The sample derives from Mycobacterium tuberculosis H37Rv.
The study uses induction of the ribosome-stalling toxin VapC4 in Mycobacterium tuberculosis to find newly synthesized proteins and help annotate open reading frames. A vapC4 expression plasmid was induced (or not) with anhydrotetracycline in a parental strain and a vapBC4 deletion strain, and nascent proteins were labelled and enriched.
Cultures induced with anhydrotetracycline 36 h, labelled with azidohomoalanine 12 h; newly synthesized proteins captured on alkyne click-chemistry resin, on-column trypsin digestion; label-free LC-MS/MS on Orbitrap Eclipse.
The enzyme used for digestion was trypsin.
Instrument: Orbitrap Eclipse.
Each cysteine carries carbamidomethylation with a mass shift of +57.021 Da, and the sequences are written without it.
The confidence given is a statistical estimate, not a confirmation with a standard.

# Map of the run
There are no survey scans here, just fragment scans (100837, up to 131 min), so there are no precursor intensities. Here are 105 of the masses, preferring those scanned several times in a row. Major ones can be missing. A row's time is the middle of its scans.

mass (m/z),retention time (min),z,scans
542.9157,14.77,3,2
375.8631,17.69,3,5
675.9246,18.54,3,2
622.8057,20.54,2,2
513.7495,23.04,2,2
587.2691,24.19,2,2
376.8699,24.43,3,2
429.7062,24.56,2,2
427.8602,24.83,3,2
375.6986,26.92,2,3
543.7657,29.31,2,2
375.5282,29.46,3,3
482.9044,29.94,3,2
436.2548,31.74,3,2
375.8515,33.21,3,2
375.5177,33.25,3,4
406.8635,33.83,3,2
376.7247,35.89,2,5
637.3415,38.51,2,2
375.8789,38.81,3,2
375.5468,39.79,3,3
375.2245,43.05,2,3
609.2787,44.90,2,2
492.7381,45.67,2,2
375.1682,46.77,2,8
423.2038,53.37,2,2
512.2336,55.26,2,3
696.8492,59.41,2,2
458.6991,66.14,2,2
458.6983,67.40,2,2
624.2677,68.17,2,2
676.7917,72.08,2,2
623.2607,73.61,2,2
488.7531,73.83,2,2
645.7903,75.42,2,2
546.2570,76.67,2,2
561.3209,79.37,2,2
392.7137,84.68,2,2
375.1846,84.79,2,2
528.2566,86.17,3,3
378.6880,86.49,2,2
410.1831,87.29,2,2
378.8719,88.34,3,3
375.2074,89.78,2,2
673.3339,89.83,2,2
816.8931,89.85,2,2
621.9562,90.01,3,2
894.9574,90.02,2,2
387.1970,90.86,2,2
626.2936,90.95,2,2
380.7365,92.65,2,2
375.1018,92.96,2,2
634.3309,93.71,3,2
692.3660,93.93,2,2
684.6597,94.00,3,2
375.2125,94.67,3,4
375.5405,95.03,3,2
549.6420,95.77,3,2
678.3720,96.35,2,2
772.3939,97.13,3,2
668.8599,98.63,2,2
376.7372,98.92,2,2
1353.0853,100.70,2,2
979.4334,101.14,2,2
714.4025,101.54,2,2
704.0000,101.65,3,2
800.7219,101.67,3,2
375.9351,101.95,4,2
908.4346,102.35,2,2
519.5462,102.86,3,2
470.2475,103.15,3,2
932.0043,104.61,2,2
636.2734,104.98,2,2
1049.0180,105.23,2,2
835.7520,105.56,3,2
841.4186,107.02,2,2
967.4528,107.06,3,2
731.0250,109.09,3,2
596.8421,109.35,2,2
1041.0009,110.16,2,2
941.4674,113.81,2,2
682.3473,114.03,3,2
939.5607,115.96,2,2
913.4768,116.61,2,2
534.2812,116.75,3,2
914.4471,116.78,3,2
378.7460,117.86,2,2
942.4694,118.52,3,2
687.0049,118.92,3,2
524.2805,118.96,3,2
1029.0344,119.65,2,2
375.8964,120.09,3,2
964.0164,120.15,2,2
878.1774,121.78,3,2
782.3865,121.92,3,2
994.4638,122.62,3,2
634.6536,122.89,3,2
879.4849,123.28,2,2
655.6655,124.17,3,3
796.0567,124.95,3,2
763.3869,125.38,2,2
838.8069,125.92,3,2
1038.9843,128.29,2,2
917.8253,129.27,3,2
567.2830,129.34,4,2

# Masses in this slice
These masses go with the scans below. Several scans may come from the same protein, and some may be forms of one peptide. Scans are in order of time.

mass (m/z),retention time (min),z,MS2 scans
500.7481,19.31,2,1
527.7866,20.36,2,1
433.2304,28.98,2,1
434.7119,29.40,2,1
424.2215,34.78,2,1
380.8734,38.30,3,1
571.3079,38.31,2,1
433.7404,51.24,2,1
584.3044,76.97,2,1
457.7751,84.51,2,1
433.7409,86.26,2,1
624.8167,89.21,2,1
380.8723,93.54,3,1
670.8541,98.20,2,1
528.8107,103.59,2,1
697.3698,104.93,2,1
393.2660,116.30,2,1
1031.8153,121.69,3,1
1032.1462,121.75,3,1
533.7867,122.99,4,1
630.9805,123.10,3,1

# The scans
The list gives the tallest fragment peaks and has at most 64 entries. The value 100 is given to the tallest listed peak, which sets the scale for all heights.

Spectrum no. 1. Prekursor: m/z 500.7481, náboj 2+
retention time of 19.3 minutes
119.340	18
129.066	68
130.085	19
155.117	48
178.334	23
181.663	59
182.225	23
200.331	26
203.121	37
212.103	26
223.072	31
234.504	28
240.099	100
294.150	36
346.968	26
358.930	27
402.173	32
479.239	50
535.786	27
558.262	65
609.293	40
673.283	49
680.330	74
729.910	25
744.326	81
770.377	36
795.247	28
Plausible peptides:
#1 VMGAAEHTGK, probability 0.60
Source protein: Mycocerosic acid synthase-like polyketide synthase (pks5, O53901), if the peptide is right
Assignments:
119.340	18 (unassigned)
129.066	68 (unassigned)
130.085	19 (y1-17)
155.117	48 (unassigned)
178.334	23 (unassigned)
181.663	59 (unassigned)
182.225	23 (unassigned)
200.331	26 (unassigned)
203.121	37 (a2)
212.103	26 (unassigned)
223.072	31 (unassigned)
234.504	28 (unassigned)
240.099	100 (unassigned)
294.150	36 (unassigned)
346.968	26 (unassigned)
358.930	27 (unassigned)
402.173	32 (unassigned)
479.239	50 (unassigned)
535.786	27 (unassigned)
558.262	65 (unassigned)
609.293	40 (unassigned)
673.283	49 (unassigned)
680.330	74 (unassigned)
729.910	25 (unassigned)
744.326	81 (unassigned)
770.377	36 (y8)
795.247	28 (unassigned)

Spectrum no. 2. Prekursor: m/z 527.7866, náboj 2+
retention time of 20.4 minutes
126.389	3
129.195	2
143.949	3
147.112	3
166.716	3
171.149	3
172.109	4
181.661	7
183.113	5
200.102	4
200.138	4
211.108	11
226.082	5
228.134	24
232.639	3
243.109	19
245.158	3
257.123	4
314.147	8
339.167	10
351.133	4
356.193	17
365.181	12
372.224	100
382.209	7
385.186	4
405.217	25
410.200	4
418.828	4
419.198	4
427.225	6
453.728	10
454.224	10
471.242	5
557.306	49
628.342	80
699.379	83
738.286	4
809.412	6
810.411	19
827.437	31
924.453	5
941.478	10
Plausible peptides:
#1 INQAAGQPGAK, probability 0.99
Source protein: Putative monooxygenase Rv1533 (Rv1533, O06179)
Assignments:
126.389	3 (unassigned)
129.195	2 (unassigned)
143.949	3 (unassigned)
147.112	3 (y1)
166.716	3 (unassigned)
171.149	3 (unassigned)
172.109	4 (int(QA-28))
181.661	7 (unassigned)
183.113	5 (unassigned)
200.102	4 (int(QA))
200.138	4 (a2)
211.108	11 (b2-17)
226.082	5 (unassigned)
228.134	24 (b2)
232.639	3 (unassigned)
243.109	19 (int(NQ))
245.158	3 (unassigned)
257.123	4 (int(AGQ))
314.147	8 (int(NQA))
339.167	10 (b3-17)
351.133	4 (unassigned)
356.193	17 (b3)
365.181	12 (unassigned)
372.224	100 (y4)
382.209	7 (unassigned)
385.186	4 (int(NQAA))
405.217	25 (unassigned)
410.200	4 (b4-17)
418.828	4 (unassigned)
419.198	4 (unassigned)
427.225	6 (b4)
453.728	10 (unassigned)
454.224	10 (unassigned)
471.242	5 (y10^2)
557.306	49 (y6)
628.342	80 (y7)
699.379	83 (y8)
738.286	4 (unassigned)
809.412	6 (unassigned)
810.411	19 (y9-17)
827.437	31 (y9)
924.453	5 (y10-17)
941.478	10 (y10)

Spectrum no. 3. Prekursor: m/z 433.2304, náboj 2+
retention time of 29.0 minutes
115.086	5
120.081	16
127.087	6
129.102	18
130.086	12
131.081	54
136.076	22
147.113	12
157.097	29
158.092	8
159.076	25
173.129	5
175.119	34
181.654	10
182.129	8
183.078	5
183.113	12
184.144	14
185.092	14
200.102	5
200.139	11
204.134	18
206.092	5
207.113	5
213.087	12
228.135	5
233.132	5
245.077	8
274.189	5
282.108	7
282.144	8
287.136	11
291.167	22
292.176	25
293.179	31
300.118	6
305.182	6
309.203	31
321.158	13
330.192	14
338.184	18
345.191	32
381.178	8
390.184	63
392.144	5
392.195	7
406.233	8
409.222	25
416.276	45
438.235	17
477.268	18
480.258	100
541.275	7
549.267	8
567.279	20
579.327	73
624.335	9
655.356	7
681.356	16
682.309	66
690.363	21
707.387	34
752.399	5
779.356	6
Plausible peptides:
#1 SAQVAAYR, probability 0.99
Source protein: Mycocerosic acid synthase-like polyketide synthase (pks5, O53901)
Assignments:
115.086	5 (unassigned)
120.081	16 (unassigned)
127.087	6 (unassigned)
129.102	18 (unassigned)
130.086	12 (unassigned)
131.081	54 (a2)
136.076	22 (Imm-Y)
147.113	12 (unassigned)
157.097	29 (unassigned)
158.092	8 (y1-17)
159.076	25 (b2)
173.129	5 (unassigned)
175.119	34 (y1)
181.654	10 (unassigned)
182.129	8 (unassigned)
183.078	5 (unassigned)
183.113	12 (unassigned)
184.144	14 (unassigned)
185.092	14 (unassigned)
200.102	5 (unassigned)
200.139	11 (unassigned)
204.134	18 (unassigned)
206.092	5 (unassigned)
207.113	5 (unassigned)
213.087	12 (unassigned)
228.135	5 (unassigned)
233.132	5 (unassigned)
245.077	8 (unassigned)
274.189	5 (unassigned)
282.108	7 (unassigned)
282.144	8 (unassigned)
287.136	11 (b3)
291.167	22 (unassigned)
292.176	25 (unassigned)
293.179	31 (unassigned)
300.118	6 (unassigned)
305.182	6 (unassigned)
309.203	31 (unassigned)
321.158	13 (y2-17)
330.192	14 (unassigned)
338.184	18 (y2)
345.191	32 (unassigned)
381.178	8 (unassigned)
390.184	63 (unassigned)
392.144	5 (unassigned)
392.195	7 (y3-17)
406.233	8 (unassigned)
409.222	25 (y3)
416.276	45 (unassigned)
438.235	17 (unassigned)
477.268	18 (unassigned)
480.258	100 (y4)
541.275	7 (unassigned)
549.267	8 (unassigned)
567.279	20 (unassigned)
579.327	73 (y5)
624.335	9 (unassigned)
655.356	7 (unassigned)
681.356	16 (unassigned)
682.309	66 (unassigned)
690.363	21 (y6-17)
707.387	34 (y6)
752.399	5 (unassigned)
779.356	6 (unassigned)
Likely also present: SPDEFSGK, charge 2, m/z 433.70; its peaks: y1 = 147.113, b2 = 185.092, y2 = 204.134, y3 = 291.167, b3 = 300.118, y4 = 438.235, y5 = 567.279, y6 = 682.309, y7 = 779.356

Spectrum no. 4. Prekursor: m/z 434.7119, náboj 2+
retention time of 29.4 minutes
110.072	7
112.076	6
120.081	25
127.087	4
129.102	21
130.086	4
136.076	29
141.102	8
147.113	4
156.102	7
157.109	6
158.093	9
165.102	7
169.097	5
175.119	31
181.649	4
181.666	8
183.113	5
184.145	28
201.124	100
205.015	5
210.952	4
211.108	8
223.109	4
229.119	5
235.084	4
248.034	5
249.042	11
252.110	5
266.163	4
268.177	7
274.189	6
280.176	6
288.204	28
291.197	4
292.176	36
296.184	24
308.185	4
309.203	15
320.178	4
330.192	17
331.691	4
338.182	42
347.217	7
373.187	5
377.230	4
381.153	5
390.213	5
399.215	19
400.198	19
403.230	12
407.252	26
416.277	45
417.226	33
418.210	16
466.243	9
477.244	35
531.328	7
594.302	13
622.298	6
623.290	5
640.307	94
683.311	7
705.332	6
Plausible peptides:
#1 DIYSNTR, probability 0.55
Source protein: Mycocerosic acid synthase-like polyketide synthase (pks5, O53901), if the peptide is right
Assignments:
110.072	7 (unassigned)
112.076	6 (unassigned)
120.081	25 (unassigned)
127.087	4 (unassigned)
129.102	21 (unassigned)
130.086	4 (unassigned)
136.076	29 (Imm-Y)
141.102	8 (unassigned)
147.113	4 (unassigned)
156.102	7 (unassigned)
157.109	6 (y1-18)
158.093	9 (y1-17)
165.102	7 (unassigned)
169.097	5 (unassigned)
175.119	31 (y1)
181.649	4 (unassigned)
181.666	8 (unassigned)
183.113	5 (unassigned)
184.145	28 (unassigned)
201.124	100 (a2)
205.015	5 (unassigned)
210.952	4 (unassigned)
211.108	8 (b2-18)
223.109	4 (unassigned)
229.119	5 (b2)
235.084	4 (unassigned)
248.034	5 (unassigned)
249.042	11 (unassigned)
252.110	5 (unassigned)
266.163	4 (unassigned)
268.177	7 (unassigned)
274.189	6 (unassigned)
280.176	6 (unassigned)
288.204	28 (unassigned)
291.197	4 (unassigned)
292.176	36 (unassigned)
296.184	24 (unassigned)
308.185	4 (unassigned)
309.203	15 (unassigned)
320.178	4 (unassigned)
330.192	17 (unassigned)
331.691	4 (unassigned)
338.182	42 (unassigned)
347.217	7 (unassigned)
373.187	5 (y3-17)
377.230	4 (unassigned)
381.153	5 (unassigned)
390.213	5 (y3)
399.215	19 (unassigned)
400.198	19 (unassigned)
403.230	12 (unassigned)
407.252	26 (unassigned)
416.277	45 (unassigned)
417.226	33 (unassigned)
418.210	16 (unassigned)
466.243	9 (unassigned)
477.244	35 (y4)
531.328	7 (unassigned)
594.302	13 (unassigned)
622.298	6 (y5-18)
623.290	5 (unassigned)
640.307	94 (y5)
683.311	7 (unassigned)
705.332	6 (unassigned)

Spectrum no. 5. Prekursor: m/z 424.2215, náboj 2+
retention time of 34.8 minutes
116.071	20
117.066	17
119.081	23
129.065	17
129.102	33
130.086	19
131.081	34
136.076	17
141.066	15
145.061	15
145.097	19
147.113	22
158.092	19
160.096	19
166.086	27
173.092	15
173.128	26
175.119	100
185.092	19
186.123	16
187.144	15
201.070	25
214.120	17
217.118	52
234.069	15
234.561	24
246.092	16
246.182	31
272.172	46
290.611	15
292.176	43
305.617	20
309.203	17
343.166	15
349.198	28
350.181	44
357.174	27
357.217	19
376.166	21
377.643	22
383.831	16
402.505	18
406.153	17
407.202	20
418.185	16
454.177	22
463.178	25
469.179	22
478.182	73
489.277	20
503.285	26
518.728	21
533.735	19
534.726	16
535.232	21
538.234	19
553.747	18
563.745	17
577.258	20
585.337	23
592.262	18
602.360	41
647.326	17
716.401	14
Plausible peptides:
#1 MNVEQVK, probability 0.99
Source protein: Riboflavin biosynthesis protein RibD (ribD, P9WPH1)
Assignments:
116.071	20 (unassigned)
117.066	17 (unassigned)
119.081	23 (unassigned)
129.065	17 (unassigned)
129.102	33 (y1-18)
130.086	19 (y1-17)
131.081	34 (unassigned)
136.076	17 (unassigned)
141.066	15 (unassigned)
145.061	15 (unassigned)
145.097	19 (unassigned)
147.113	22 (y1)
158.092	19 (unassigned)
160.096	19 (unassigned)
166.086	27 (unassigned)
173.092	15 (unassigned)
173.128	26 (unassigned)
175.119	100 (unassigned)
185.092	19 (unassigned)
186.123	16 (unassigned)
187.144	15 (unassigned)
201.070	25 (unassigned)
214.120	17 (unassigned)
217.118	52 (unassigned)
234.069	15 (unassigned)
234.561	24 (unassigned)
246.092	16 (b2)
246.182	31 (y2)
272.172	46 (unassigned)
290.611	15 (unassigned)
292.176	43 (unassigned)
305.617	20 (unassigned)
309.203	17 (unassigned)
343.166	15 (unassigned)
349.198	28 (unassigned)
350.181	44 (unassigned)
357.174	27 (unassigned)
357.217	19 (y3-17)
376.166	21 (unassigned)
377.643	22 (unassigned)
383.831	16 (unassigned)
402.505	18 (unassigned)
406.153	17 (unassigned)
407.202	20 (unassigned)
418.185	16 (unassigned)
454.177	22 (unassigned)
463.178	25 (unassigned)
469.179	22 (unassigned)
478.182	73 (unassigned)
489.277	20 (unassigned)
503.285	26 (y4)
518.728	21 (unassigned)
533.735	19 (unassigned)
534.726	16 (unassigned)
535.232	21 (unassigned)
538.234	19 (unassigned)
553.747	18 (unassigned)
563.745	17 (unassigned)
577.258	20 (unassigned)
585.337	23 (unassigned)
592.262	18 (unassigned)
602.360	41 (y5)
647.326	17 (unassigned)
716.401	14 (y6)

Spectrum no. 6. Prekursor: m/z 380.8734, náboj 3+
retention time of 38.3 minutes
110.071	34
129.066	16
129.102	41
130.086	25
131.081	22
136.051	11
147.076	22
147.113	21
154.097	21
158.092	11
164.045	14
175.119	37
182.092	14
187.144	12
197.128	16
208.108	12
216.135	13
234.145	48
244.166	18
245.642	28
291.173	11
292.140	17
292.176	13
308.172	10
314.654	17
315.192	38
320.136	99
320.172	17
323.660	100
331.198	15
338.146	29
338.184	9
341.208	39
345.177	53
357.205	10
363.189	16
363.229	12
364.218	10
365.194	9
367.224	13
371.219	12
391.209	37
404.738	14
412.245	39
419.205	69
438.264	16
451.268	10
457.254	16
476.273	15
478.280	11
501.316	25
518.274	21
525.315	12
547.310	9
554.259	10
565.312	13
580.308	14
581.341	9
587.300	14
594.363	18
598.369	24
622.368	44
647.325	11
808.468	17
Plausible peptides:
#1 SSSAGGLHISPK, probability 0.90
Source protein: Putative monooxygenase Rv1533 (Rv1533, O06179)
Assignments:
110.071	34 (Imm-H)
129.066	16 (unassigned)
129.102	41 (y1-18)
130.086	25 (y1-17)
131.081	22 (unassigned)
136.051	11 (unassigned)
147.076	22 (a2)
147.113	21 (y1)
154.097	21 (unassigned)
158.092	11 (unassigned)
164.045	14 (unassigned)
175.119	37 (unassigned)
182.092	14 (unassigned)
187.144	12 (unassigned)
197.128	16 (unassigned)
208.108	12 (unassigned)
216.135	13 (unassigned)
234.145	48 (unassigned)
244.166	18 (y2)
245.642	28 (unassigned)
291.173	11 (y5^2)
292.140	17 (unassigned)
292.176	13 (unassigned)
308.172	10 (unassigned)
314.654	17 (unassigned)
315.192	38 (unassigned)
320.136	99 (unassigned)
320.172	17 (unassigned)
323.660	100 (unassigned)
331.198	15 (y3)
338.146	29 (unassigned)
338.184	9 (unassigned)
341.208	39 (unassigned)
345.177	53 (unassigned)
357.205	10 (unassigned)
363.189	16 (unassigned)
363.229	12 (unassigned)
364.218	10 (unassigned)
365.194	9 (unassigned)
367.224	13 (y7-18^2)
371.219	12 (unassigned)
391.209	37 (unassigned)
404.738	14 (y8^2)
412.245	39 (unassigned)
419.205	69 (unassigned)
438.264	16 (unassigned)
451.268	10 (unassigned)
457.254	16 (unassigned)
476.273	15 (unassigned)
478.280	11 (unassigned)
501.316	25 (unassigned)
518.274	21 (unassigned)
525.315	12 (unassigned)
547.310	9 (unassigned)
554.259	10 (unassigned)
565.312	13 (unassigned)
580.308	14 (unassigned)
581.341	9 (y5)
587.300	14 (unassigned)
594.363	18 (unassigned)
598.369	24 (unassigned)
622.368	44 (unassigned)
647.325	11 (unassigned)
808.468	17 (y8)

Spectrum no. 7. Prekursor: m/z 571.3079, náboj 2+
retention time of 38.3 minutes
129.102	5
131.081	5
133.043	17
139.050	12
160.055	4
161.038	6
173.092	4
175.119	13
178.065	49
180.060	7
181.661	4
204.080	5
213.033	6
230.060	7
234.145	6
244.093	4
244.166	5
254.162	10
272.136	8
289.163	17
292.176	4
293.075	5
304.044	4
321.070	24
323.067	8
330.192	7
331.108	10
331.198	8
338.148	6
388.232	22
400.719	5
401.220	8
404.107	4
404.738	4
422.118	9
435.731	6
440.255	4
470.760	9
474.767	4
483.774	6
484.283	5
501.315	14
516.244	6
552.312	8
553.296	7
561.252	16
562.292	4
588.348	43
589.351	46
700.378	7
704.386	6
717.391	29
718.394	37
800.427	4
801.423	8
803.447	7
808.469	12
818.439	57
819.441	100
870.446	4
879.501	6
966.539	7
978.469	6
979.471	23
Plausible peptides:
#1 SSSAGGLHISPK as its M+1 isotope, probability 0.50
Source protein: Putative monooxygenase Rv1533 (Rv1533, O06179), if the peptide is right
Assignments:
129.102	5 (y1-18)
131.081	5 (unassigned)
133.043	17 (unassigned)
139.050	12 (unassigned)
160.055	4 (unassigned)
161.038	6 (unassigned)
173.092	4 (unassigned)
175.119	13 (unassigned)
178.065	49 (unassigned)
180.060	7 (unassigned)
181.661	4 (unassigned)
204.080	5 (unassigned)
213.033	6 (unassigned)
230.060	7 (unassigned)
234.145	6 (unassigned)
244.093	4 (b3-18)
244.166	5 (y2)
254.162	10 (unassigned)
272.136	8 (unassigned)
289.163	17 (unassigned)
292.176	4 (unassigned)
293.075	5 (unassigned)
304.044	4 (unassigned)
321.070	24 (unassigned)
323.067	8 (unassigned)
330.192	7 (unassigned)
331.108	10 (unassigned)
331.198	8 (y3)
338.148	6 (unassigned)
388.232	22 (unassigned)
400.719	5 (unassigned)
401.220	8 (unassigned)
404.107	4 (unassigned)
404.738	4 (y8^2)
422.118	9 (unassigned)
435.731	6 (unassigned)
440.255	4 (y9^2)
470.760	9 (unassigned)
474.767	4 (y10-18^2)
483.774	6 (y10^2)
484.283	5 (unassigned)
501.315	14 (unassigned)
516.244	6 (unassigned)
552.312	8 (unassigned)
553.296	7 (unassigned)
561.252	16 (unassigned)
562.292	4 (parent-17^2)
588.348	43 (unassigned)
589.351	46 (unassigned)
700.378	7 (unassigned)
704.386	6 (unassigned)
717.391	29 (unassigned)
718.394	37 (unassigned)
800.427	4 (unassigned)
801.423	8 (unassigned)
803.447	7 (unassigned)
808.469	12 (y8)
818.439	57 (unassigned)
819.441	100 (unassigned)
870.446	4 (unassigned)
879.501	6 (y9)
966.539	7 (y10)
978.469	6 (unassigned)
979.471	23 (unassigned)

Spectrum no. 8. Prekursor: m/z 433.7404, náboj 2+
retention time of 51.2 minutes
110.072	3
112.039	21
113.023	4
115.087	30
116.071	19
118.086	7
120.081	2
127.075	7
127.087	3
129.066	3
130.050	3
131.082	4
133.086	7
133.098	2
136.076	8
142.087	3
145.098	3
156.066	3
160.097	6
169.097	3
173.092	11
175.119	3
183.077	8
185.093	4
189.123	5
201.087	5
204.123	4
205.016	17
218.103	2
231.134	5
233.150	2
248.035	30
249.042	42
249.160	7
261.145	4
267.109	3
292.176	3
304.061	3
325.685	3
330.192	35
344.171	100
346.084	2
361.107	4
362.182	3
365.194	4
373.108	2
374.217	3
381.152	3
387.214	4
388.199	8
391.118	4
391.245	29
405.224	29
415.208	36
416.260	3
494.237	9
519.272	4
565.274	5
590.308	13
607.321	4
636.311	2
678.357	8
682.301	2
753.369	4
Plausible peptides:
#1 LNHELAAV, probability 0.90
Source protein: CRISPR system Cms endoribonuclease Csm3 (csm3, P9WJF9)
Assignments:
110.072	3 (Imm-H)
112.039	21 (unassigned)
113.023	4 (unassigned)
115.087	30 (unassigned)
116.071	19 (unassigned)
118.086	7 (y1)
120.081	2 (unassigned)
127.075	7 (unassigned)
127.087	3 (unassigned)
129.066	3 (unassigned)
130.050	3 (unassigned)
131.082	4 (unassigned)
133.086	7 (unassigned)
133.098	2 (unassigned)
136.076	8 (unassigned)
142.087	3 (unassigned)
145.098	3 (unassigned)
156.066	3 (unassigned)
160.097	6 (unassigned)
169.097	3 (unassigned)
173.092	11 (unassigned)
175.119	3 (unassigned)
183.077	8 (unassigned)
185.093	4 (unassigned)
189.123	5 (y2)
201.087	5 (unassigned)
204.123	4 (unassigned)
205.016	17 (unassigned)
218.103	2 (unassigned)
231.134	5 (unassigned)
233.150	2 (unassigned)
248.035	30 (unassigned)
249.042	42 (unassigned)
249.160	7 (unassigned)
261.145	4 (unassigned)
267.109	3 (unassigned)
292.176	3 (unassigned)
304.061	3 (unassigned)
325.685	3 (unassigned)
330.192	35 (unassigned)
344.171	100 (unassigned)
346.084	2 (unassigned)
361.107	4 (unassigned)
362.182	3 (unassigned)
365.194	4 (b3)
373.108	2 (unassigned)
374.217	3 (unassigned)
381.152	3 (unassigned)
387.214	4 (unassigned)
388.199	8 (unassigned)
391.118	4 (unassigned)
391.245	29 (unassigned)
405.224	29 (unassigned)
415.208	36 (unassigned)
416.260	3 (unassigned)
494.237	9 (b4)
519.272	4 (unassigned)
565.274	5 (unassigned)
590.308	13 (unassigned)
607.321	4 (b5)
636.311	2 (unassigned)
678.357	8 (b6)
682.301	2 (unassigned)
753.369	4 (unassigned)

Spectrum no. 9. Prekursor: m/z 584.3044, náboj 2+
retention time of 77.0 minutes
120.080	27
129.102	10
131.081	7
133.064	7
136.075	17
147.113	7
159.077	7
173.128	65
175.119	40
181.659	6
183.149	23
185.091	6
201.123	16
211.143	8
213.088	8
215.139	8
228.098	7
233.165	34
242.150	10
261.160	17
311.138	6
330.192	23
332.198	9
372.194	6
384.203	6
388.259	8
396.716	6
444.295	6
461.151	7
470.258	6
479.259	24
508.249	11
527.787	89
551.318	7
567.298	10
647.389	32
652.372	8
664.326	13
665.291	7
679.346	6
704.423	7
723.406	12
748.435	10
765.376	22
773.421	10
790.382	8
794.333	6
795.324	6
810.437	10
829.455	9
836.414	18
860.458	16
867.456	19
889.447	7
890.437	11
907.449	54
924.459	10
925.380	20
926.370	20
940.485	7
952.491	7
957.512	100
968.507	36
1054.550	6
Plausible peptides:
#1 FLAATSSDTVR, probability 0.99
Source protein: Putative monooxygenase Rv1533 (Rv1533, O06179)
Assignments:
120.080	27 (Imm-F)
129.102	10 (unassigned)
131.081	7 (unassigned)
133.064	7 (unassigned)
136.075	17 (unassigned)
147.113	7 (unassigned)
159.077	7 (unassigned)
173.128	65 (unassigned)
175.119	40 (y1)
181.659	6 (unassigned)
183.149	23 (unassigned)
185.091	6 (unassigned)
201.123	16 (unassigned)
211.143	8 (unassigned)
213.088	8 (unassigned)
215.139	8 (unassigned)
228.098	7 (unassigned)
233.165	34 (a2)
242.150	10 (unassigned)
261.160	17 (b2)
311.138	6 (unassigned)
330.192	23 (unassigned)
332.198	9 (b3)
372.194	6 (unassigned)
384.203	6 (unassigned)
388.259	8 (unassigned)
396.716	6 (unassigned)
444.295	6 (unassigned)
461.151	7 (unassigned)
470.258	6 (unassigned)
479.259	24 (unassigned)
508.249	11 (unassigned)
527.787	89 (unassigned)
551.318	7 (unassigned)
567.298	10 (unassigned)
647.389	32 (unassigned)
652.372	8 (unassigned)
664.326	13 (y6)
665.291	7 (unassigned)
679.346	6 (unassigned)
704.423	7 (unassigned)
723.406	12 (unassigned)
748.435	10 (unassigned)
765.376	22 (y7)
773.421	10 (unassigned)
790.382	8 (unassigned)
794.333	6 (unassigned)
795.324	6 (unassigned)
810.437	10 (unassigned)
829.455	9 (unassigned)
836.414	18 (y8)
860.458	16 (unassigned)
867.456	19 (unassigned)
889.447	7 (y9-18)
890.437	11 (unassigned)
907.449	54 (y9)
924.459	10 (unassigned)
925.380	20 (unassigned)
926.370	20 (unassigned)
940.485	7 (unassigned)
952.491	7 (unassigned)
957.512	100 (unassigned)
968.507	36 (unassigned)
1054.550	6 (unassigned)
Likely also present: SLTGSATYAVAK, charge 2, m/z 584.81; its peaks: y1 = 147.113, b2 = 201.123, y4 = 388.259, y5 = 551.318, y6 = 652.372, y7 = 723.406, y8 = 810.437, y9 = 867.456, y10 = 968.507

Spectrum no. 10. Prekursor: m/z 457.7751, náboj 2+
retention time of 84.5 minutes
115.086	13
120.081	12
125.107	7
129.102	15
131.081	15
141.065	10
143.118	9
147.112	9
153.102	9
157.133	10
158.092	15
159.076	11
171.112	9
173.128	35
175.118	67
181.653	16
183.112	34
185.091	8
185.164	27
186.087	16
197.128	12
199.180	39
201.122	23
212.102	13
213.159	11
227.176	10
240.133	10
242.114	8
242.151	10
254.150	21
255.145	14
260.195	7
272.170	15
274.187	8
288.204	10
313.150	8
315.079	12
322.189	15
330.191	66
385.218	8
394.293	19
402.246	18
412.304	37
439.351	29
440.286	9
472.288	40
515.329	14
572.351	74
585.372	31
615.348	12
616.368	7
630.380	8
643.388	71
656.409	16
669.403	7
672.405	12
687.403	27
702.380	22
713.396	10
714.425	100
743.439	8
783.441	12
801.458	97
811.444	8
Plausible peptides:
#1 LSAAGLQVR, probability 0.99
Source protein: Riboflavin biosynthesis protein RibD (ribD, P9WPH1)
Assignments:
115.086	13 (unassigned)
120.081	12 (unassigned)
125.107	7 (unassigned)
129.102	15 (unassigned)
131.081	15 (int(SA-28))
141.065	10 (int(SA-18))
143.118	9 (int(GL-28))
147.112	9 (unassigned)
153.102	9 (unassigned)
157.133	10 (unassigned)
158.092	15 (y1-17)
159.076	11 (int(SA))
171.112	9 (int(GL))
173.128	35 (a2)
175.118	67 (y1)
181.653	16 (unassigned)
183.112	34 (b2-18)
185.091	8 (unassigned)
185.164	27 (unassigned)
186.087	16 (unassigned)
197.128	12 (unassigned)
199.180	39 (unassigned)
201.122	23 (b2)
212.102	13 (unassigned)
213.159	11 (unassigned)
227.176	10 (unassigned)
240.133	10 (unassigned)
242.114	8 (unassigned)
242.151	10 (int(LQ))
254.150	21 (b3-18)
255.145	14 (unassigned)
260.195	7 (unassigned)
272.170	15 (unassigned)
274.187	8 (y2)
288.204	10 (unassigned)
313.150	8 (unassigned)
315.079	12 (unassigned)
322.189	15 (unassigned)
330.191	66 (unassigned)
385.218	8 (y3-17)
394.293	19 (unassigned)
402.246	18 (y3)
412.304	37 (unassigned)
439.351	29 (unassigned)
440.286	9 (unassigned)
472.288	40 (unassigned)
515.329	14 (y4)
572.351	74 (y5)
585.372	31 (unassigned)
615.348	12 (unassigned)
616.368	7 (unassigned)
630.380	8 (unassigned)
643.388	71 (y6)
656.409	16 (unassigned)
669.403	7 (unassigned)
672.405	12 (unassigned)
687.403	27 (unassigned)
702.380	22 (unassigned)
713.396	10 (unassigned)
714.425	100 (y7)
743.439	8 (unassigned)
783.441	12 (y8-18)
801.458	97 (y8)
811.444	8 (unassigned)

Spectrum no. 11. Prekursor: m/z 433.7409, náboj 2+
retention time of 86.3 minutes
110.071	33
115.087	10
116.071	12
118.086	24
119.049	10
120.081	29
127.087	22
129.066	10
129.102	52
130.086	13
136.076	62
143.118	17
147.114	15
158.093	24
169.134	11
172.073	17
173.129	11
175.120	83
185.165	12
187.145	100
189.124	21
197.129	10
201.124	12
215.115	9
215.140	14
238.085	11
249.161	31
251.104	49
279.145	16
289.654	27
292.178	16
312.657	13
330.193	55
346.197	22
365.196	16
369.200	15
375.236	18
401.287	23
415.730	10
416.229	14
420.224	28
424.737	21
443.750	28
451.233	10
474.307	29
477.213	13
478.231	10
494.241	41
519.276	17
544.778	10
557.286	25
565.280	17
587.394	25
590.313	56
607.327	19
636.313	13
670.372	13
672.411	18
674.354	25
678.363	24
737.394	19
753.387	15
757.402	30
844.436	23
Same precursor as scan 8, but 35 min later. Recurring here: that scan's b3, b4, b5, b6, y1 and y2.
Plausible peptides:
#1 LNHELAAV, probability 0.99
Source protein: CRISPR system Cms endoribonuclease Csm3 (csm3, P9WJF9)
Assignments:
110.071	33 (Imm-H)
115.087	10 (unassigned)
116.071	12 (unassigned)
118.086	24 (y1)
119.049	10 (unassigned)
120.081	29 (unassigned)
127.087	22 (unassigned)
129.066	10 (unassigned)
129.102	52 (unassigned)
130.086	13 (unassigned)
136.076	62 (unassigned)
143.118	17 (unassigned)
147.114	15 (unassigned)
158.093	24 (unassigned)
169.134	11 (unassigned)
172.073	17 (unassigned)
173.129	11 (unassigned)
175.120	83 (unassigned)
185.165	12 (unassigned)
187.145	100 (unassigned)
189.124	21 (y2)
197.129	10 (unassigned)
201.124	12 (unassigned)
215.115	9 (unassigned)
215.140	14 (unassigned)
238.085	11 (unassigned)
249.161	31 (unassigned)
251.104	49 (unassigned)
279.145	16 (unassigned)
289.654	27 (unassigned)
292.178	16 (unassigned)
312.657	13 (unassigned)
330.193	55 (unassigned)
346.197	22 (unassigned)
365.196	16 (b3)
369.200	15 (unassigned)
375.236	18 (unassigned)
401.287	23 (unassigned)
415.730	10 (unassigned)
416.229	14 (unassigned)
420.224	28 (unassigned)
424.737	21 (parent-18^2)
443.750	28 (unassigned)
451.233	10 (unassigned)
474.307	29 (unassigned)
477.213	13 (b4-17)
478.231	10 (unassigned)
494.241	41 (b4)
519.276	17 (unassigned)
544.778	10 (unassigned)
557.286	25 (unassigned)
565.280	17 (unassigned)
587.394	25 (unassigned)
590.313	56 (unassigned)
607.327	19 (b5)
636.313	13 (unassigned)
670.372	13 (unassigned)
672.411	18 (unassigned)
674.354	25 (unassigned)
678.363	24 (b6)
737.394	19 (unassigned)
753.387	15 (y7)
757.402	30 (unassigned)
844.436	23 (unassigned)
Likely also present: TIGNASSLHTSGR, charge 3, m/z 434.23; its peaks: y1 = 175.120, b2 = 215.140, y4 = 420.224, y5 = 557.286, y6 = 670.372, y7 = 757.402, y8 = 844.436

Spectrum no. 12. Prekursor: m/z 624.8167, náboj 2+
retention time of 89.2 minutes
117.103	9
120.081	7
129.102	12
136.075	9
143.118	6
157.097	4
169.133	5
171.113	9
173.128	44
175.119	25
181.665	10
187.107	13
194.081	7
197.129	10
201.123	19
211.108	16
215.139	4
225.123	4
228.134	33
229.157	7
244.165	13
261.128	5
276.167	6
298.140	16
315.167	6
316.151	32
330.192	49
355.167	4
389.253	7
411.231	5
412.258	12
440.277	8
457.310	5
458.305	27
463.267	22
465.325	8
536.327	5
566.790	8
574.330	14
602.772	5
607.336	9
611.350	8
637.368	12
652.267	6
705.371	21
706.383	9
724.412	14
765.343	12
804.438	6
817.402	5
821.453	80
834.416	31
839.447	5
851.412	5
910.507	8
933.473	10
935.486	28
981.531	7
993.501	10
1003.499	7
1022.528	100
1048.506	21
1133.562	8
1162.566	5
Plausible peptides:
#1 SLDVEMTAVQR, probability 0.99
Source protein: PPE family protein PPE41 (PPE41, Q79FE1)
Assignments:
117.103	9 (unassigned)
120.081	7 (unassigned)
129.102	12 (unassigned)
136.075	9 (unassigned)
143.118	6 (unassigned)
157.097	4 (unassigned)
169.133	5 (unassigned)
171.113	9 (unassigned)
173.128	44 (a2)
175.119	25 (y1)
181.665	10 (unassigned)
187.107	13 (unassigned)
194.081	7 (unassigned)
197.129	10 (unassigned)
201.123	19 (b2)
211.108	16 (unassigned)
215.139	4 (unassigned)
225.123	4 (unassigned)
228.134	33 (unassigned)
229.157	7 (unassigned)
244.165	13 (unassigned)
261.128	5 (unassigned)
276.167	6 (unassigned)
298.140	16 (b3-18)
315.167	6 (unassigned)
316.151	32 (b3)
330.192	49 (unassigned)
355.167	4 (unassigned)
389.253	7 (unassigned)
411.231	5 (unassigned)
412.258	12 (unassigned)
440.277	8 (unassigned)
457.310	5 (unassigned)
458.305	27 (unassigned)
463.267	22 (unassigned)
465.325	8 (unassigned)
536.327	5 (unassigned)
566.790	8 (unassigned)
574.330	14 (y5)
602.772	5 (unassigned)
607.336	9 (unassigned)
611.350	8 (unassigned)
637.368	12 (unassigned)
652.267	6 (unassigned)
705.371	21 (y6)
706.383	9 (unassigned)
724.412	14 (unassigned)
765.343	12 (unassigned)
804.438	6 (unassigned)
817.402	5 (unassigned)
821.453	80 (unassigned)
834.416	31 (y7)
839.447	5 (unassigned)
851.412	5 (unassigned)
910.507	8 (unassigned)
933.473	10 (y8)
935.486	28 (unassigned)
981.531	7 (unassigned)
993.501	10 (unassigned)
1003.499	7 (unassigned)
1022.528	100 (unassigned)
1048.506	21 (y9)
1133.562	8 (unassigned)
1162.566	5 (unassigned)
Likely also present: VQSNPSTFLTR, charge 2, m/z 625.33; its peaks: b2 = 228.134, y2 = 276.167, b3 = 315.167, y3 = 389.253, y5 = 637.368, y7 = 821.453, y9 = 1022.528

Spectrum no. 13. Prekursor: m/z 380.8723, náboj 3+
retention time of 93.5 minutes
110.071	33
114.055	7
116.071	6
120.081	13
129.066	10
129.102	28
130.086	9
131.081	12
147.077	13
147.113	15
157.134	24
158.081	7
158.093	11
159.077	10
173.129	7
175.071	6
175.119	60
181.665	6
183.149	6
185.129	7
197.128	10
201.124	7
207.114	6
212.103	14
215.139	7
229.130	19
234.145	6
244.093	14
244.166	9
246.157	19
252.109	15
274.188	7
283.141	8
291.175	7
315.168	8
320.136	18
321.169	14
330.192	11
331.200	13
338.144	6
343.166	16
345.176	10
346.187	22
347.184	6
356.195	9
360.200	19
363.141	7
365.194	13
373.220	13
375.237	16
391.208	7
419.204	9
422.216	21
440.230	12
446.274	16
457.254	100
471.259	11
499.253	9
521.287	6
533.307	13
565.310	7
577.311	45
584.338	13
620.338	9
Plausible peptides:
#1 HNLGVSSATVR, probability 0.90
Source protein: Heat-inducible transcription repressor HrcA (hrcA, P9WMK3)
Assignments:
110.071	33 (Imm-H)
114.055	7 (unassigned)
116.071	6 (unassigned)
120.081	13 (unassigned)
129.066	10 (unassigned)
129.102	28 (unassigned)
130.086	9 (unassigned)
131.081	12 (unassigned)
147.077	13 (unassigned)
147.113	15 (unassigned)
157.134	24 (unassigned)
158.081	7 (unassigned)
158.093	11 (y1-17)
159.077	10 (unassigned)
173.129	7 (unassigned)
175.071	6 (unassigned)
175.119	60 (y1)
181.665	6 (unassigned)
183.149	6 (unassigned)
185.129	7 (unassigned)
197.128	10 (unassigned)
201.124	7 (unassigned)
207.114	6 (unassigned)
212.103	14 (unassigned)
215.139	7 (unassigned)
229.130	19 (unassigned)
234.145	6 (unassigned)
244.093	14 (unassigned)
244.166	9 (unassigned)
246.157	19 (unassigned)
252.109	15 (b2)
274.188	7 (y2)
283.141	8 (unassigned)
291.175	7 (unassigned)
315.168	8 (unassigned)
320.136	18 (unassigned)
321.169	14 (unassigned)
330.192	11 (unassigned)
331.200	13 (unassigned)
338.144	6 (unassigned)
343.166	16 (unassigned)
345.176	10 (int(VSSA))
346.187	22 (unassigned)
347.184	6 (b3-18)
356.195	9 (unassigned)
360.200	19 (unassigned)
363.141	7 (unassigned)
365.194	13 (b3)
373.220	13 (unassigned)
375.237	16 (y3)
391.208	7 (unassigned)
419.204	9 (unassigned)
422.216	21 (b4)
440.230	12 (unassigned)
446.274	16 (y4)
457.254	100 (unassigned)
471.259	11 (unassigned)
499.253	9 (unassigned)
521.287	6 (b5)
533.307	13 (y5)
565.310	7 (unassigned)
577.311	45 (unassigned)
584.338	13 (unassigned)
620.338	9 (y6)

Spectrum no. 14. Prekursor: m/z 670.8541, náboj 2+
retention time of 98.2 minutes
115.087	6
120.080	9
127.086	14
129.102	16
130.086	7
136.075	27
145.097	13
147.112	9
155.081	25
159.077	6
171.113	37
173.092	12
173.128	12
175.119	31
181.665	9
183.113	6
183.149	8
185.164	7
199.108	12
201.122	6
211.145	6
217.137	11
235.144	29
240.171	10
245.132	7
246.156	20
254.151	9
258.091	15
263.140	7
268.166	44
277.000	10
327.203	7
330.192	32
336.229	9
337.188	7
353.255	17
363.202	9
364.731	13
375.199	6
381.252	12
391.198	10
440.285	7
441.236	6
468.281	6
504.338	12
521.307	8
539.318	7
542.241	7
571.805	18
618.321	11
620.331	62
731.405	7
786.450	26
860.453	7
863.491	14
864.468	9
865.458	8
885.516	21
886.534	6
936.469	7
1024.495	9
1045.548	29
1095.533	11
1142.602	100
Plausible peptides:
#1 TPPCVNALIEAR, probability 0.99
Source protein: Riboflavin biosynthesis protein RibD (ribD, P9WPH1)
Assignments:
115.087	6 (unassigned)
120.080	9 (unassigned)
127.086	14 (unassigned)
129.102	16 (unassigned)
130.086	7 (unassigned)
136.075	27 (unassigned)
145.097	13 (unassigned)
147.112	9 (unassigned)
155.081	25 (unassigned)
159.077	6 (unassigned)
171.113	37 (a2)
173.092	12 (unassigned)
173.128	12 (unassigned)
175.119	31 (y1)
181.665	9 (unassigned)
183.113	6 (unassigned)
183.149	8 (unassigned)
185.164	7 (unassigned)
199.108	12 (b2)
201.122	6 (unassigned)
211.145	6 (unassigned)
217.137	11 (unassigned)
235.144	29 (unassigned)
240.171	10 (unassigned)
245.132	7 (unassigned)
246.156	20 (y2)
254.151	9 (unassigned)
258.091	15 (int(PC))
263.140	7 (unassigned)
268.166	44 (a3)
277.000	10 (unassigned)
327.203	7 (unassigned)
330.192	32 (unassigned)
336.229	9 (unassigned)
337.188	7 (unassigned)
353.255	17 (unassigned)
363.202	9 (unassigned)
364.731	13 (unassigned)
375.199	6 (y3)
381.252	12 (unassigned)
391.198	10 (unassigned)
440.285	7 (unassigned)
441.236	6 (unassigned)
468.281	6 (unassigned)
504.338	12 (unassigned)
521.307	8 (unassigned)
539.318	7 (unassigned)
542.241	7 (int(PCVNA))
571.805	18 (y10^2)
618.321	11 (unassigned)
620.331	62 (y11^2)
731.405	7 (unassigned)
786.450	26 (y7)
860.453	7 (unassigned)
863.491	14 (unassigned)
864.468	9 (unassigned)
865.458	8 (unassigned)
885.516	21 (y8)
886.534	6 (unassigned)
936.469	7 (unassigned)
1024.495	9 (unassigned)
1045.548	29 (y9)
1095.533	11 (unassigned)
1142.602	100 (y10)

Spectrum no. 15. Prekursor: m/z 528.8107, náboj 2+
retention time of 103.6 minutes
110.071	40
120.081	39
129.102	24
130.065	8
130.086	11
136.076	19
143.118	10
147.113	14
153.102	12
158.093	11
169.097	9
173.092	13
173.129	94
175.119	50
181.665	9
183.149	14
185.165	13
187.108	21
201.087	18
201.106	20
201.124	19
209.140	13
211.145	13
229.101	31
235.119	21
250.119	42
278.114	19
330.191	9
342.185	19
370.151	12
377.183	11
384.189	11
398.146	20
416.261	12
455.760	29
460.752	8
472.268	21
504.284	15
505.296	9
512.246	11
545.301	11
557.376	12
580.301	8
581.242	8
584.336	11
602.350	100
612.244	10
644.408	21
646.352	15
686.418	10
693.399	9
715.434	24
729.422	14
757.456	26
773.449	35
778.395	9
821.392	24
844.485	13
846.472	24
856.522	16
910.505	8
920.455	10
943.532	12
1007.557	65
Plausible peptides:
#1 LPMIPGTSLK, probability 0.99
Source protein: CRISPR system Cms endoribonuclease Csm3 (csm3, P9WJF9)
Assignments:
110.071	40 (unassigned)
120.081	39 (unassigned)
129.102	24 (y1-18)
130.065	8 (unassigned)
130.086	11 (y1-17)
136.076	19 (unassigned)
143.118	10 (unassigned)
147.113	14 (y1)
153.102	12 (unassigned)
158.093	11 (unassigned)
169.097	9 (unassigned)
173.092	13 (unassigned)
173.129	94 (unassigned)
175.119	50 (unassigned)
181.665	9 (unassigned)
183.149	14 (a2)
185.165	13 (unassigned)
187.108	21 (unassigned)
201.087	18 (unassigned)
201.106	20 (unassigned)
201.124	19 (unassigned)
209.140	13 (unassigned)
211.145	13 (b2)
229.101	31 (unassigned)
235.119	21 (unassigned)
250.119	42 (unassigned)
278.114	19 (unassigned)
330.191	9 (unassigned)
342.185	19 (b3)
370.151	12 (unassigned)
377.183	11 (unassigned)
384.189	11 (unassigned)
398.146	20 (unassigned)
416.261	12 (unassigned)
455.760	29 (unassigned)
460.752	8 (unassigned)
472.268	21 (y9^2)
504.284	15 (unassigned)
505.296	9 (y5)
512.246	11 (unassigned)
545.301	11 (unassigned)
557.376	12 (unassigned)
580.301	8 (unassigned)
581.242	8 (unassigned)
584.336	11 (y6-18)
602.350	100 (y6)
612.244	10 (unassigned)
644.408	21 (unassigned)
646.352	15 (unassigned)
686.418	10 (unassigned)
693.399	9 (unassigned)
715.434	24 (y7)
729.422	14 (unassigned)
757.456	26 (unassigned)
773.449	35 (unassigned)
778.395	9 (unassigned)
821.392	24 (unassigned)
844.485	13 (unassigned)
846.472	24 (y8)
856.522	16 (unassigned)
910.505	8 (b9)
920.455	10 (unassigned)
943.532	12 (y9)
1007.557	65 (unassigned)
Likely also present: TVNYVPHESVVLAR, charge 3, m/z 528.62; its peaks: y1 = 175.119, b2 = 201.124, y5 = 557.376, y6 = 644.408, y7 = 773.449, y9 = 1007.557

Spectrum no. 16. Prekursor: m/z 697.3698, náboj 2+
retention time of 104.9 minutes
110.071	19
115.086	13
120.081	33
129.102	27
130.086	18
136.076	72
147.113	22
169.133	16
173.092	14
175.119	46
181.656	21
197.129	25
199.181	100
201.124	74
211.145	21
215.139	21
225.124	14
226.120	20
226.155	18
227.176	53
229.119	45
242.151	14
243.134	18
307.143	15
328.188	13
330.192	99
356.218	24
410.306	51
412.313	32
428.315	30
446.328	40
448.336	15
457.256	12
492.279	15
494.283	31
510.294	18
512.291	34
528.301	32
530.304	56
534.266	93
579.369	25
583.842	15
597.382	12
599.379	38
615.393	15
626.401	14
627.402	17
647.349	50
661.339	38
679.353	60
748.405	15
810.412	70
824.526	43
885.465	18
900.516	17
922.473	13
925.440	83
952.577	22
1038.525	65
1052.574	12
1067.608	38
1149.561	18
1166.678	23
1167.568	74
Plausible peptides:
#1 LLELDYLGGSGTR, probability 0.99
Source protein: CRISPR system Cms endoribonuclease Csm3 (csm3, P9WJF9)
Assignments:
110.071	19 (unassigned)
115.086	13 (unassigned)
120.081	33 (unassigned)
129.102	27 (unassigned)
130.086	18 (unassigned)
136.076	72 (Imm-Y)
147.113	22 (unassigned)
169.133	16 (unassigned)
173.092	14 (unassigned)
175.119	46 (y1)
181.656	21 (unassigned)
197.129	25 (unassigned)
199.181	100 (a2)
201.124	74 (unassigned)
211.145	21 (unassigned)
215.139	21 (unassigned)
225.124	14 (unassigned)
226.120	20 (unassigned)
226.155	18 (unassigned)
227.176	53 (b2)
229.119	45 (unassigned)
242.151	14 (unassigned)
243.134	18 (unassigned)
307.143	15 (unassigned)
328.188	13 (unassigned)
330.192	99 (unassigned)
356.218	24 (b3)
410.306	51 (unassigned)
412.313	32 (unassigned)
428.315	30 (unassigned)
446.328	40 (unassigned)
448.336	15 (unassigned)
457.256	12 (unassigned)
492.279	15 (unassigned)
494.283	31 (unassigned)
510.294	18 (unassigned)
512.291	34 (unassigned)
528.301	32 (unassigned)
530.304	56 (unassigned)
534.266	93 (y6)
579.369	25 (unassigned)
583.842	15 (unassigned)
597.382	12 (unassigned)
599.379	38 (unassigned)
615.393	15 (unassigned)
626.401	14 (unassigned)
627.402	17 (unassigned)
647.349	50 (y7)
661.339	38 (unassigned)
679.353	60 (unassigned)
748.405	15 (unassigned)
810.412	70 (y8)
824.526	43 (unassigned)
885.465	18 (unassigned)
900.516	17 (unassigned)
922.473	13 (unassigned)
925.440	83 (y9)
952.577	22 (unassigned)
1038.525	65 (y10)
1052.574	12 (unassigned)
1067.608	38 (unassigned)
1149.561	18 (y11-18)
1166.678	23 (unassigned)
1167.568	74 (y11)

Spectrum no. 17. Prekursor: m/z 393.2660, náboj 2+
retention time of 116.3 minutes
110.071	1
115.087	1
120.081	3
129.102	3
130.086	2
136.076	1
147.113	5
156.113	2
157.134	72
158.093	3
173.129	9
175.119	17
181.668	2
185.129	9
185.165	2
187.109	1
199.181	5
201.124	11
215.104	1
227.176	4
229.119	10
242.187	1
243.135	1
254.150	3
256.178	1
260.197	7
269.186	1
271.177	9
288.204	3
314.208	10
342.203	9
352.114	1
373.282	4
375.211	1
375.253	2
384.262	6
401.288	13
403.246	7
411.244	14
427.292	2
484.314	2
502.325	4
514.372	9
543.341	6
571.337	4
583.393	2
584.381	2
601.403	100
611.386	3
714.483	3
Plausible peptides: unknown

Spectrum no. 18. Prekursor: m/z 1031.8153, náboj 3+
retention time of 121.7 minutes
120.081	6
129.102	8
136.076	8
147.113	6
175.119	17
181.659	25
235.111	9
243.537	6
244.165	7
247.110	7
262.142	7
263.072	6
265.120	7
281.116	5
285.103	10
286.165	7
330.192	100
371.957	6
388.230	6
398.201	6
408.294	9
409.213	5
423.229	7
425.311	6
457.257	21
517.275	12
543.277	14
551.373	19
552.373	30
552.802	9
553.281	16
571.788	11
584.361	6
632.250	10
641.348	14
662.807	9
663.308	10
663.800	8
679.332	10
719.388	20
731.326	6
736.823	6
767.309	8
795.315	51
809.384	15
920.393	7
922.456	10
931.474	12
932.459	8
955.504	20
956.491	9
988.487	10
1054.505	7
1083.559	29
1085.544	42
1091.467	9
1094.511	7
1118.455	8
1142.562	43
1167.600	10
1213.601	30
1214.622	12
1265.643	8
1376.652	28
Plausible peptides:
#1 M(ox)HFEAYPPEVNSANIYAGPGPDSMLAAAR as its M+1 isotope, probability 0.90
Source protein: PPE family protein PPE41 (PPE41, Q79FE1)
Assignments:
120.081	6 (Imm-F)
129.102	8 (unassigned)
136.076	8 (Imm-Y)
147.113	6 (unassigned)
175.119	17 (y1)
181.659	25 (unassigned)
235.111	9 (unassigned)
243.537	6 (unassigned)
244.165	7 (unassigned)
247.110	7 (unassigned)
262.142	7 (unassigned)
263.072	6 (unassigned)
265.120	7 (unassigned)
281.116	5 (unassigned)
285.103	10 (b2)
286.165	7 (unassigned)
330.192	100 (unassigned)
371.957	6 (unassigned)
388.230	6 (y4)
398.201	6 (unassigned)
408.294	9 (unassigned)
409.213	5 (unassigned)
423.229	7 (unassigned)
425.311	6 (unassigned)
457.257	21 (unassigned)
517.275	12 (unassigned)
543.277	14 (y11^2)
551.373	19 (unassigned)
552.373	30 (unassigned)
552.802	9 (unassigned)
553.281	16 (unassigned)
571.788	11 (y12^2)
584.361	6 (unassigned)
632.250	10 (b5)
641.348	14 (unassigned)
662.807	9 (unassigned)
663.308	10 (unassigned)
663.800	8 (unassigned)
679.332	10 (unassigned)
719.388	20 (y7)
731.326	6 (unassigned)
736.823	6 (b13-17^2)
767.309	8 (unassigned)
795.315	51 (b6)
809.384	15 (unassigned)
920.393	7 (unassigned)
922.456	10 (unassigned)
931.474	12 (y9)
932.459	8 (unassigned)
955.504	20 (unassigned)
956.491	9 (unassigned)
988.487	10 (y10)
1054.505	7 (unassigned)
1083.559	29 (unassigned)
1085.544	42 (y11)
1091.467	9 (unassigned)
1094.511	7 (unassigned)
1118.455	8 (b9)
1142.562	43 (y12)
1167.600	10 (unassigned)
1213.601	30 (y13)
1214.622	12 (unassigned)
1265.643	8 (unassigned)
1376.652	28 (y14)

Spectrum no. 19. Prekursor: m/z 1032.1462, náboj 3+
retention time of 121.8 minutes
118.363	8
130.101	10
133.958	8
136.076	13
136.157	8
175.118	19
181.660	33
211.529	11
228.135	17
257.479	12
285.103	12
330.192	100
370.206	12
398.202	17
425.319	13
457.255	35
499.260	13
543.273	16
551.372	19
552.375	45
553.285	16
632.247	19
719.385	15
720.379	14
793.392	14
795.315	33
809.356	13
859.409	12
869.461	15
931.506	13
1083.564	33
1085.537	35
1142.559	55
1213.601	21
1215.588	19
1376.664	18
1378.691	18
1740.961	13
Plausible peptides:
#1 M(ox)HFEAYPPEVNSANIYAGPGPDSMLAAAR as its M+2 isotope, probability 0.55
#2 M(ox)HFEAYPPEVN(deam)SANIYAGPGPDSMLAAAR as its M+1 isotope, probability 0.20
#3 M(ox)HFEAYPPEVNSAN(deam)IYAGPGPDSMLAAAR as its M+1 isotope, probability 0.15
Deamidation and a 13C precursor both add about 1 Da.
Source protein: PPE family protein PPE41 (PPE41, Q79FE1)
Assignments for the first candidate:
118.363	8 (unassigned)
130.101	10 (unassigned)
133.958	8 (unassigned)
136.076	13 (Imm-Y)
136.157	8 (unassigned)
175.118	19 (y1)
181.660	33 (unassigned)
211.529	11 (unassigned)
228.135	17 (unassigned)
257.479	12 (unassigned)
285.103	12 (b2)
330.192	100 (unassigned)
370.206	12 (unassigned)
398.202	17 (unassigned)
425.319	13 (unassigned)
457.255	35 (unassigned)
499.260	13 (unassigned)
543.273	16 (y11^2)
551.372	19 (unassigned)
552.375	45 (unassigned)
553.285	16 (unassigned)
632.247	19 (b5)
719.385	15 (y7)
720.379	14 (unassigned)
793.392	14 (y16-18^2)
795.315	33 (b6)
809.356	13 (unassigned)
859.409	12 (unassigned)
869.461	15 (unassigned)
931.506	13 (unassigned)
1083.564	33 (unassigned)
1085.537	35 (y11)
1142.559	55 (y12)
1213.601	21 (y13)
1215.588	19 (unassigned)
1376.664	18 (y14)
1378.691	18 (unassigned)
1740.961	13 (unassigned)

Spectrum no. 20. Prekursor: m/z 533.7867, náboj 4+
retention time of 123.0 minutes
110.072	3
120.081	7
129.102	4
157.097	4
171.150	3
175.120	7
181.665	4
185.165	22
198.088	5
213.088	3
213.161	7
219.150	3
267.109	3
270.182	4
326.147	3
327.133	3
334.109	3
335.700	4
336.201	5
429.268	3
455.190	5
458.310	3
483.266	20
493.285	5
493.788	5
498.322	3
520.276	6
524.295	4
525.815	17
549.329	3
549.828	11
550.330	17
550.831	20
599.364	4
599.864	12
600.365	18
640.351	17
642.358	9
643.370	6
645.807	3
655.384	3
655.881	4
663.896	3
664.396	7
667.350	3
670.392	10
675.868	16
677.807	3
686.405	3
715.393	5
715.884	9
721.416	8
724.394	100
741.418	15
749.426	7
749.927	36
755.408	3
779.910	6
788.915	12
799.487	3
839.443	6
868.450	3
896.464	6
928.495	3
Plausible peptides:
#1 IVGAGGTEPAGGDHAEVVALRR, probability 0.99
Source protein: Riboflavin biosynthesis protein RibD (ribD, P9WPH1)
Assignments:
110.072	3 (Imm-H)
120.081	7 (unassigned)
129.102	4 (int(VG-28))
157.097	4 (int(VG))
171.150	3 (unassigned)
175.120	7 (y1)
181.665	4 (unassigned)
185.165	22 (a2)
198.088	5 (unassigned)
213.088	3 (unassigned)
213.161	7 (b2)
219.150	3 (unassigned)
267.109	3 (unassigned)
270.182	4 (b3)
326.147	3 (unassigned)
327.133	3 (unassigned)
334.109	3 (unassigned)
335.700	4 (unassigned)
336.201	5 (unassigned)
429.268	3 (unassigned)
455.190	5 (unassigned)
458.310	3 (unassigned)
483.266	20 (y14^3)
493.285	5 (unassigned)
493.788	5 (unassigned)
498.322	3 (y4-17)
520.276	6 (unassigned)
524.295	4 (unassigned)
525.815	17 (y9^2)
549.329	3 (unassigned)
549.828	11 (unassigned)
550.330	17 (unassigned)
550.831	20 (unassigned)
599.364	4 (unassigned)
599.864	12 (unassigned)
600.365	18 (unassigned)
640.351	17 (y12^2)
642.358	9 (unassigned)
643.370	6 (unassigned)
645.807	3 (b15^2)
655.384	3 (unassigned)
655.881	4 (unassigned)
663.896	3 (unassigned)
664.396	7 (unassigned)
667.350	3 (b8-18)
670.392	10 (unassigned)
675.868	16 (y13^2)
677.807	3 (unassigned)
686.405	3 (unassigned)
715.393	5 (y14-18^2)
715.884	9 (y14-17^2)
721.416	8 (unassigned)
724.394	100 (y14^2)
741.418	15 (unassigned)
749.426	7 (unassigned)
749.927	36 (unassigned)
755.408	3 (unassigned)
779.910	6 (y15-18^2)
788.915	12 (y15^2)
799.487	3 (unassigned)
839.443	6 (y16^2)
868.450	3 (unassigned)
896.464	6 (y18^2)
928.495	3 (unassigned)

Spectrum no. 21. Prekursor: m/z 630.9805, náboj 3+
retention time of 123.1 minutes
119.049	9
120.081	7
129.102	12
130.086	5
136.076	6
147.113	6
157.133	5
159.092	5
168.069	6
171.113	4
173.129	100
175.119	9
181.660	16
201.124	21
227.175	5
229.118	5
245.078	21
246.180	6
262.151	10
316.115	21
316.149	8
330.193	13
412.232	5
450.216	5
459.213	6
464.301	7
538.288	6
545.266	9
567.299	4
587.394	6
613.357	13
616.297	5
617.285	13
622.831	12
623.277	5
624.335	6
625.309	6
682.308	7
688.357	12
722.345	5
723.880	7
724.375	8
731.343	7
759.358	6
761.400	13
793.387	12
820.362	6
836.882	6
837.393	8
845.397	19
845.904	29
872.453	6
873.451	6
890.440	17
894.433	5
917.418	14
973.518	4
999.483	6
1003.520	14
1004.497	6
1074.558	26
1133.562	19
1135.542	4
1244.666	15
Plausible peptides:
#1 SIDEAMGLAIEHSYQVK, probability 0.99
Source protein: Riboflavin biosynthesis protein RibD (ribD, P9WPH1)
Assignments:
119.049	9 (unassigned)
120.081	7 (unassigned)
129.102	12 (y1-18)
130.086	5 (y1-17)
136.076	6 (Imm-Y)
147.113	6 (y1)
157.133	5 (unassigned)
159.092	5 (unassigned)
168.069	6 (unassigned)
171.113	4 (int(GL))
173.129	100 (a2)
175.119	9 (unassigned)
181.660	16 (unassigned)
201.124	21 (b2)
227.175	5 (unassigned)
229.118	5 (int(ID))
245.078	21 (int(DE))
246.180	6 (y2)
262.151	10 (unassigned)
316.115	21 (int(DEA))
316.149	8 (b3)
330.193	13 (unassigned)
412.232	5 (unassigned)
450.216	5 (unassigned)
459.213	6 (unassigned)
464.301	7 (unassigned)
538.288	6 (unassigned)
545.266	9 (unassigned)
567.299	4 (unassigned)
587.394	6 (unassigned)
613.357	13 (unassigned)
616.297	5 (unassigned)
617.285	13 (unassigned)
622.831	12 (y11^2)
623.277	5 (unassigned)
624.335	6 (y5)
625.309	6 (parent-17^3)
682.308	7 (unassigned)
688.357	12 (y12^2)
722.345	5 (unassigned)
723.880	7 (y13^2)
724.375	8 (y13^2+i)
731.343	7 (unassigned)
759.358	6 (b14^2)
761.400	13 (y6)
793.387	12 (unassigned)
820.362	6 (unassigned)
836.882	6 (unassigned)
837.393	8 (y15-17^2)
845.397	19 (unassigned)
845.904	29 (y15^2)
872.453	6 (unassigned)
873.451	6 (unassigned)
890.440	17 (y7)
894.433	5 (unassigned)
917.418	14 (unassigned)
973.518	4 (unassigned)
999.483	6 (unassigned)
1003.520	14 (y8)
1004.497	6 (unassigned)
1074.558	26 (y9)
1133.562	19 (unassigned)
1135.542	4 (unassigned)
1244.666	15 (y11)

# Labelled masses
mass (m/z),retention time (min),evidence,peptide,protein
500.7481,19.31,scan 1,VMGAAEHTGK (uncertain),"pks5, if the peptide is right"
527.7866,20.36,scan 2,INQAAGQPGAK,Rv1533
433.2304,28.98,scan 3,SAQVAAYR,pks5
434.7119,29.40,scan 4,DIYSNTR (uncertain),"pks5, if the peptide is right"
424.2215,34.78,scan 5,MNVEQVK,ribD
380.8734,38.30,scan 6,SSSAGGLHISPK,Rv1533
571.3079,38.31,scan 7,SSSAGGLHISPK as its M+1 isotope (uncertain),"Rv1533, if the peptide is right"
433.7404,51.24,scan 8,LNHELAAV,csm3
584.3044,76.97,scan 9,FLAATSSDTVR,Rv1533
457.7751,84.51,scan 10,LSAAGLQVR,ribD
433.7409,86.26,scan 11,LNHELAAV,csm3
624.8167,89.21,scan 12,SLDVEMTAVQR,PPE41
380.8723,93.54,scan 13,HNLGVSSATVR,hrcA
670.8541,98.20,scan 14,TPPCVNALIEAR,ribD
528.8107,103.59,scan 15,LPMIPGTSLK,csm3
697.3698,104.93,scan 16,LLELDYLGGSGTR,csm3
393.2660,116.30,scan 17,no label,-
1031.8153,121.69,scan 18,M(ox)HFEAYPPEVNSANIYAGPGPDSMLAAAR as its M+1 isotope,PPE41
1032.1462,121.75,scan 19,M(ox)HFEAYPPEVNSANIYAGPGPDSMLAAAR as its M+2 isotope (uncertain),PPE41
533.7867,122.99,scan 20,IVGAGGTEPAGGDHAEVVALRR,ribD
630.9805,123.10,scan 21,SIDEAMGLAIEHSYQVK,ribD

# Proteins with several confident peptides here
- Scans 2, 6 and 9: 3 peptides of Putative monooxygenase Rv1533 (Rv1533, O06179). These scans cover residues 116-127, 264-274 and 319-329 of its 375 residues. Scan 7 may belong here too.
- Scans 5, 10, 14, 20 and 21: 5 peptides of Riboflavin biosynthesis protein RibD (ribD, P9WPH1). These scans cover residues 1-24, 44-65, 88-99 and 121-129 of its 339 residues.
- Scans 8, 11, 15 and 16: 3 peptides of CRISPR system Cms endoribonuclease Csm3 (csm3, P9WJF9). These scans cover residues 46-55, 190-202 and 229-236 of its 236 residues.
- Scans 12, 18 and 19: 2 peptides of PPE family protein PPE41 (PPE41, Q79FE1). These scans cover residues 1-29 and 33-43 of its 194 residues.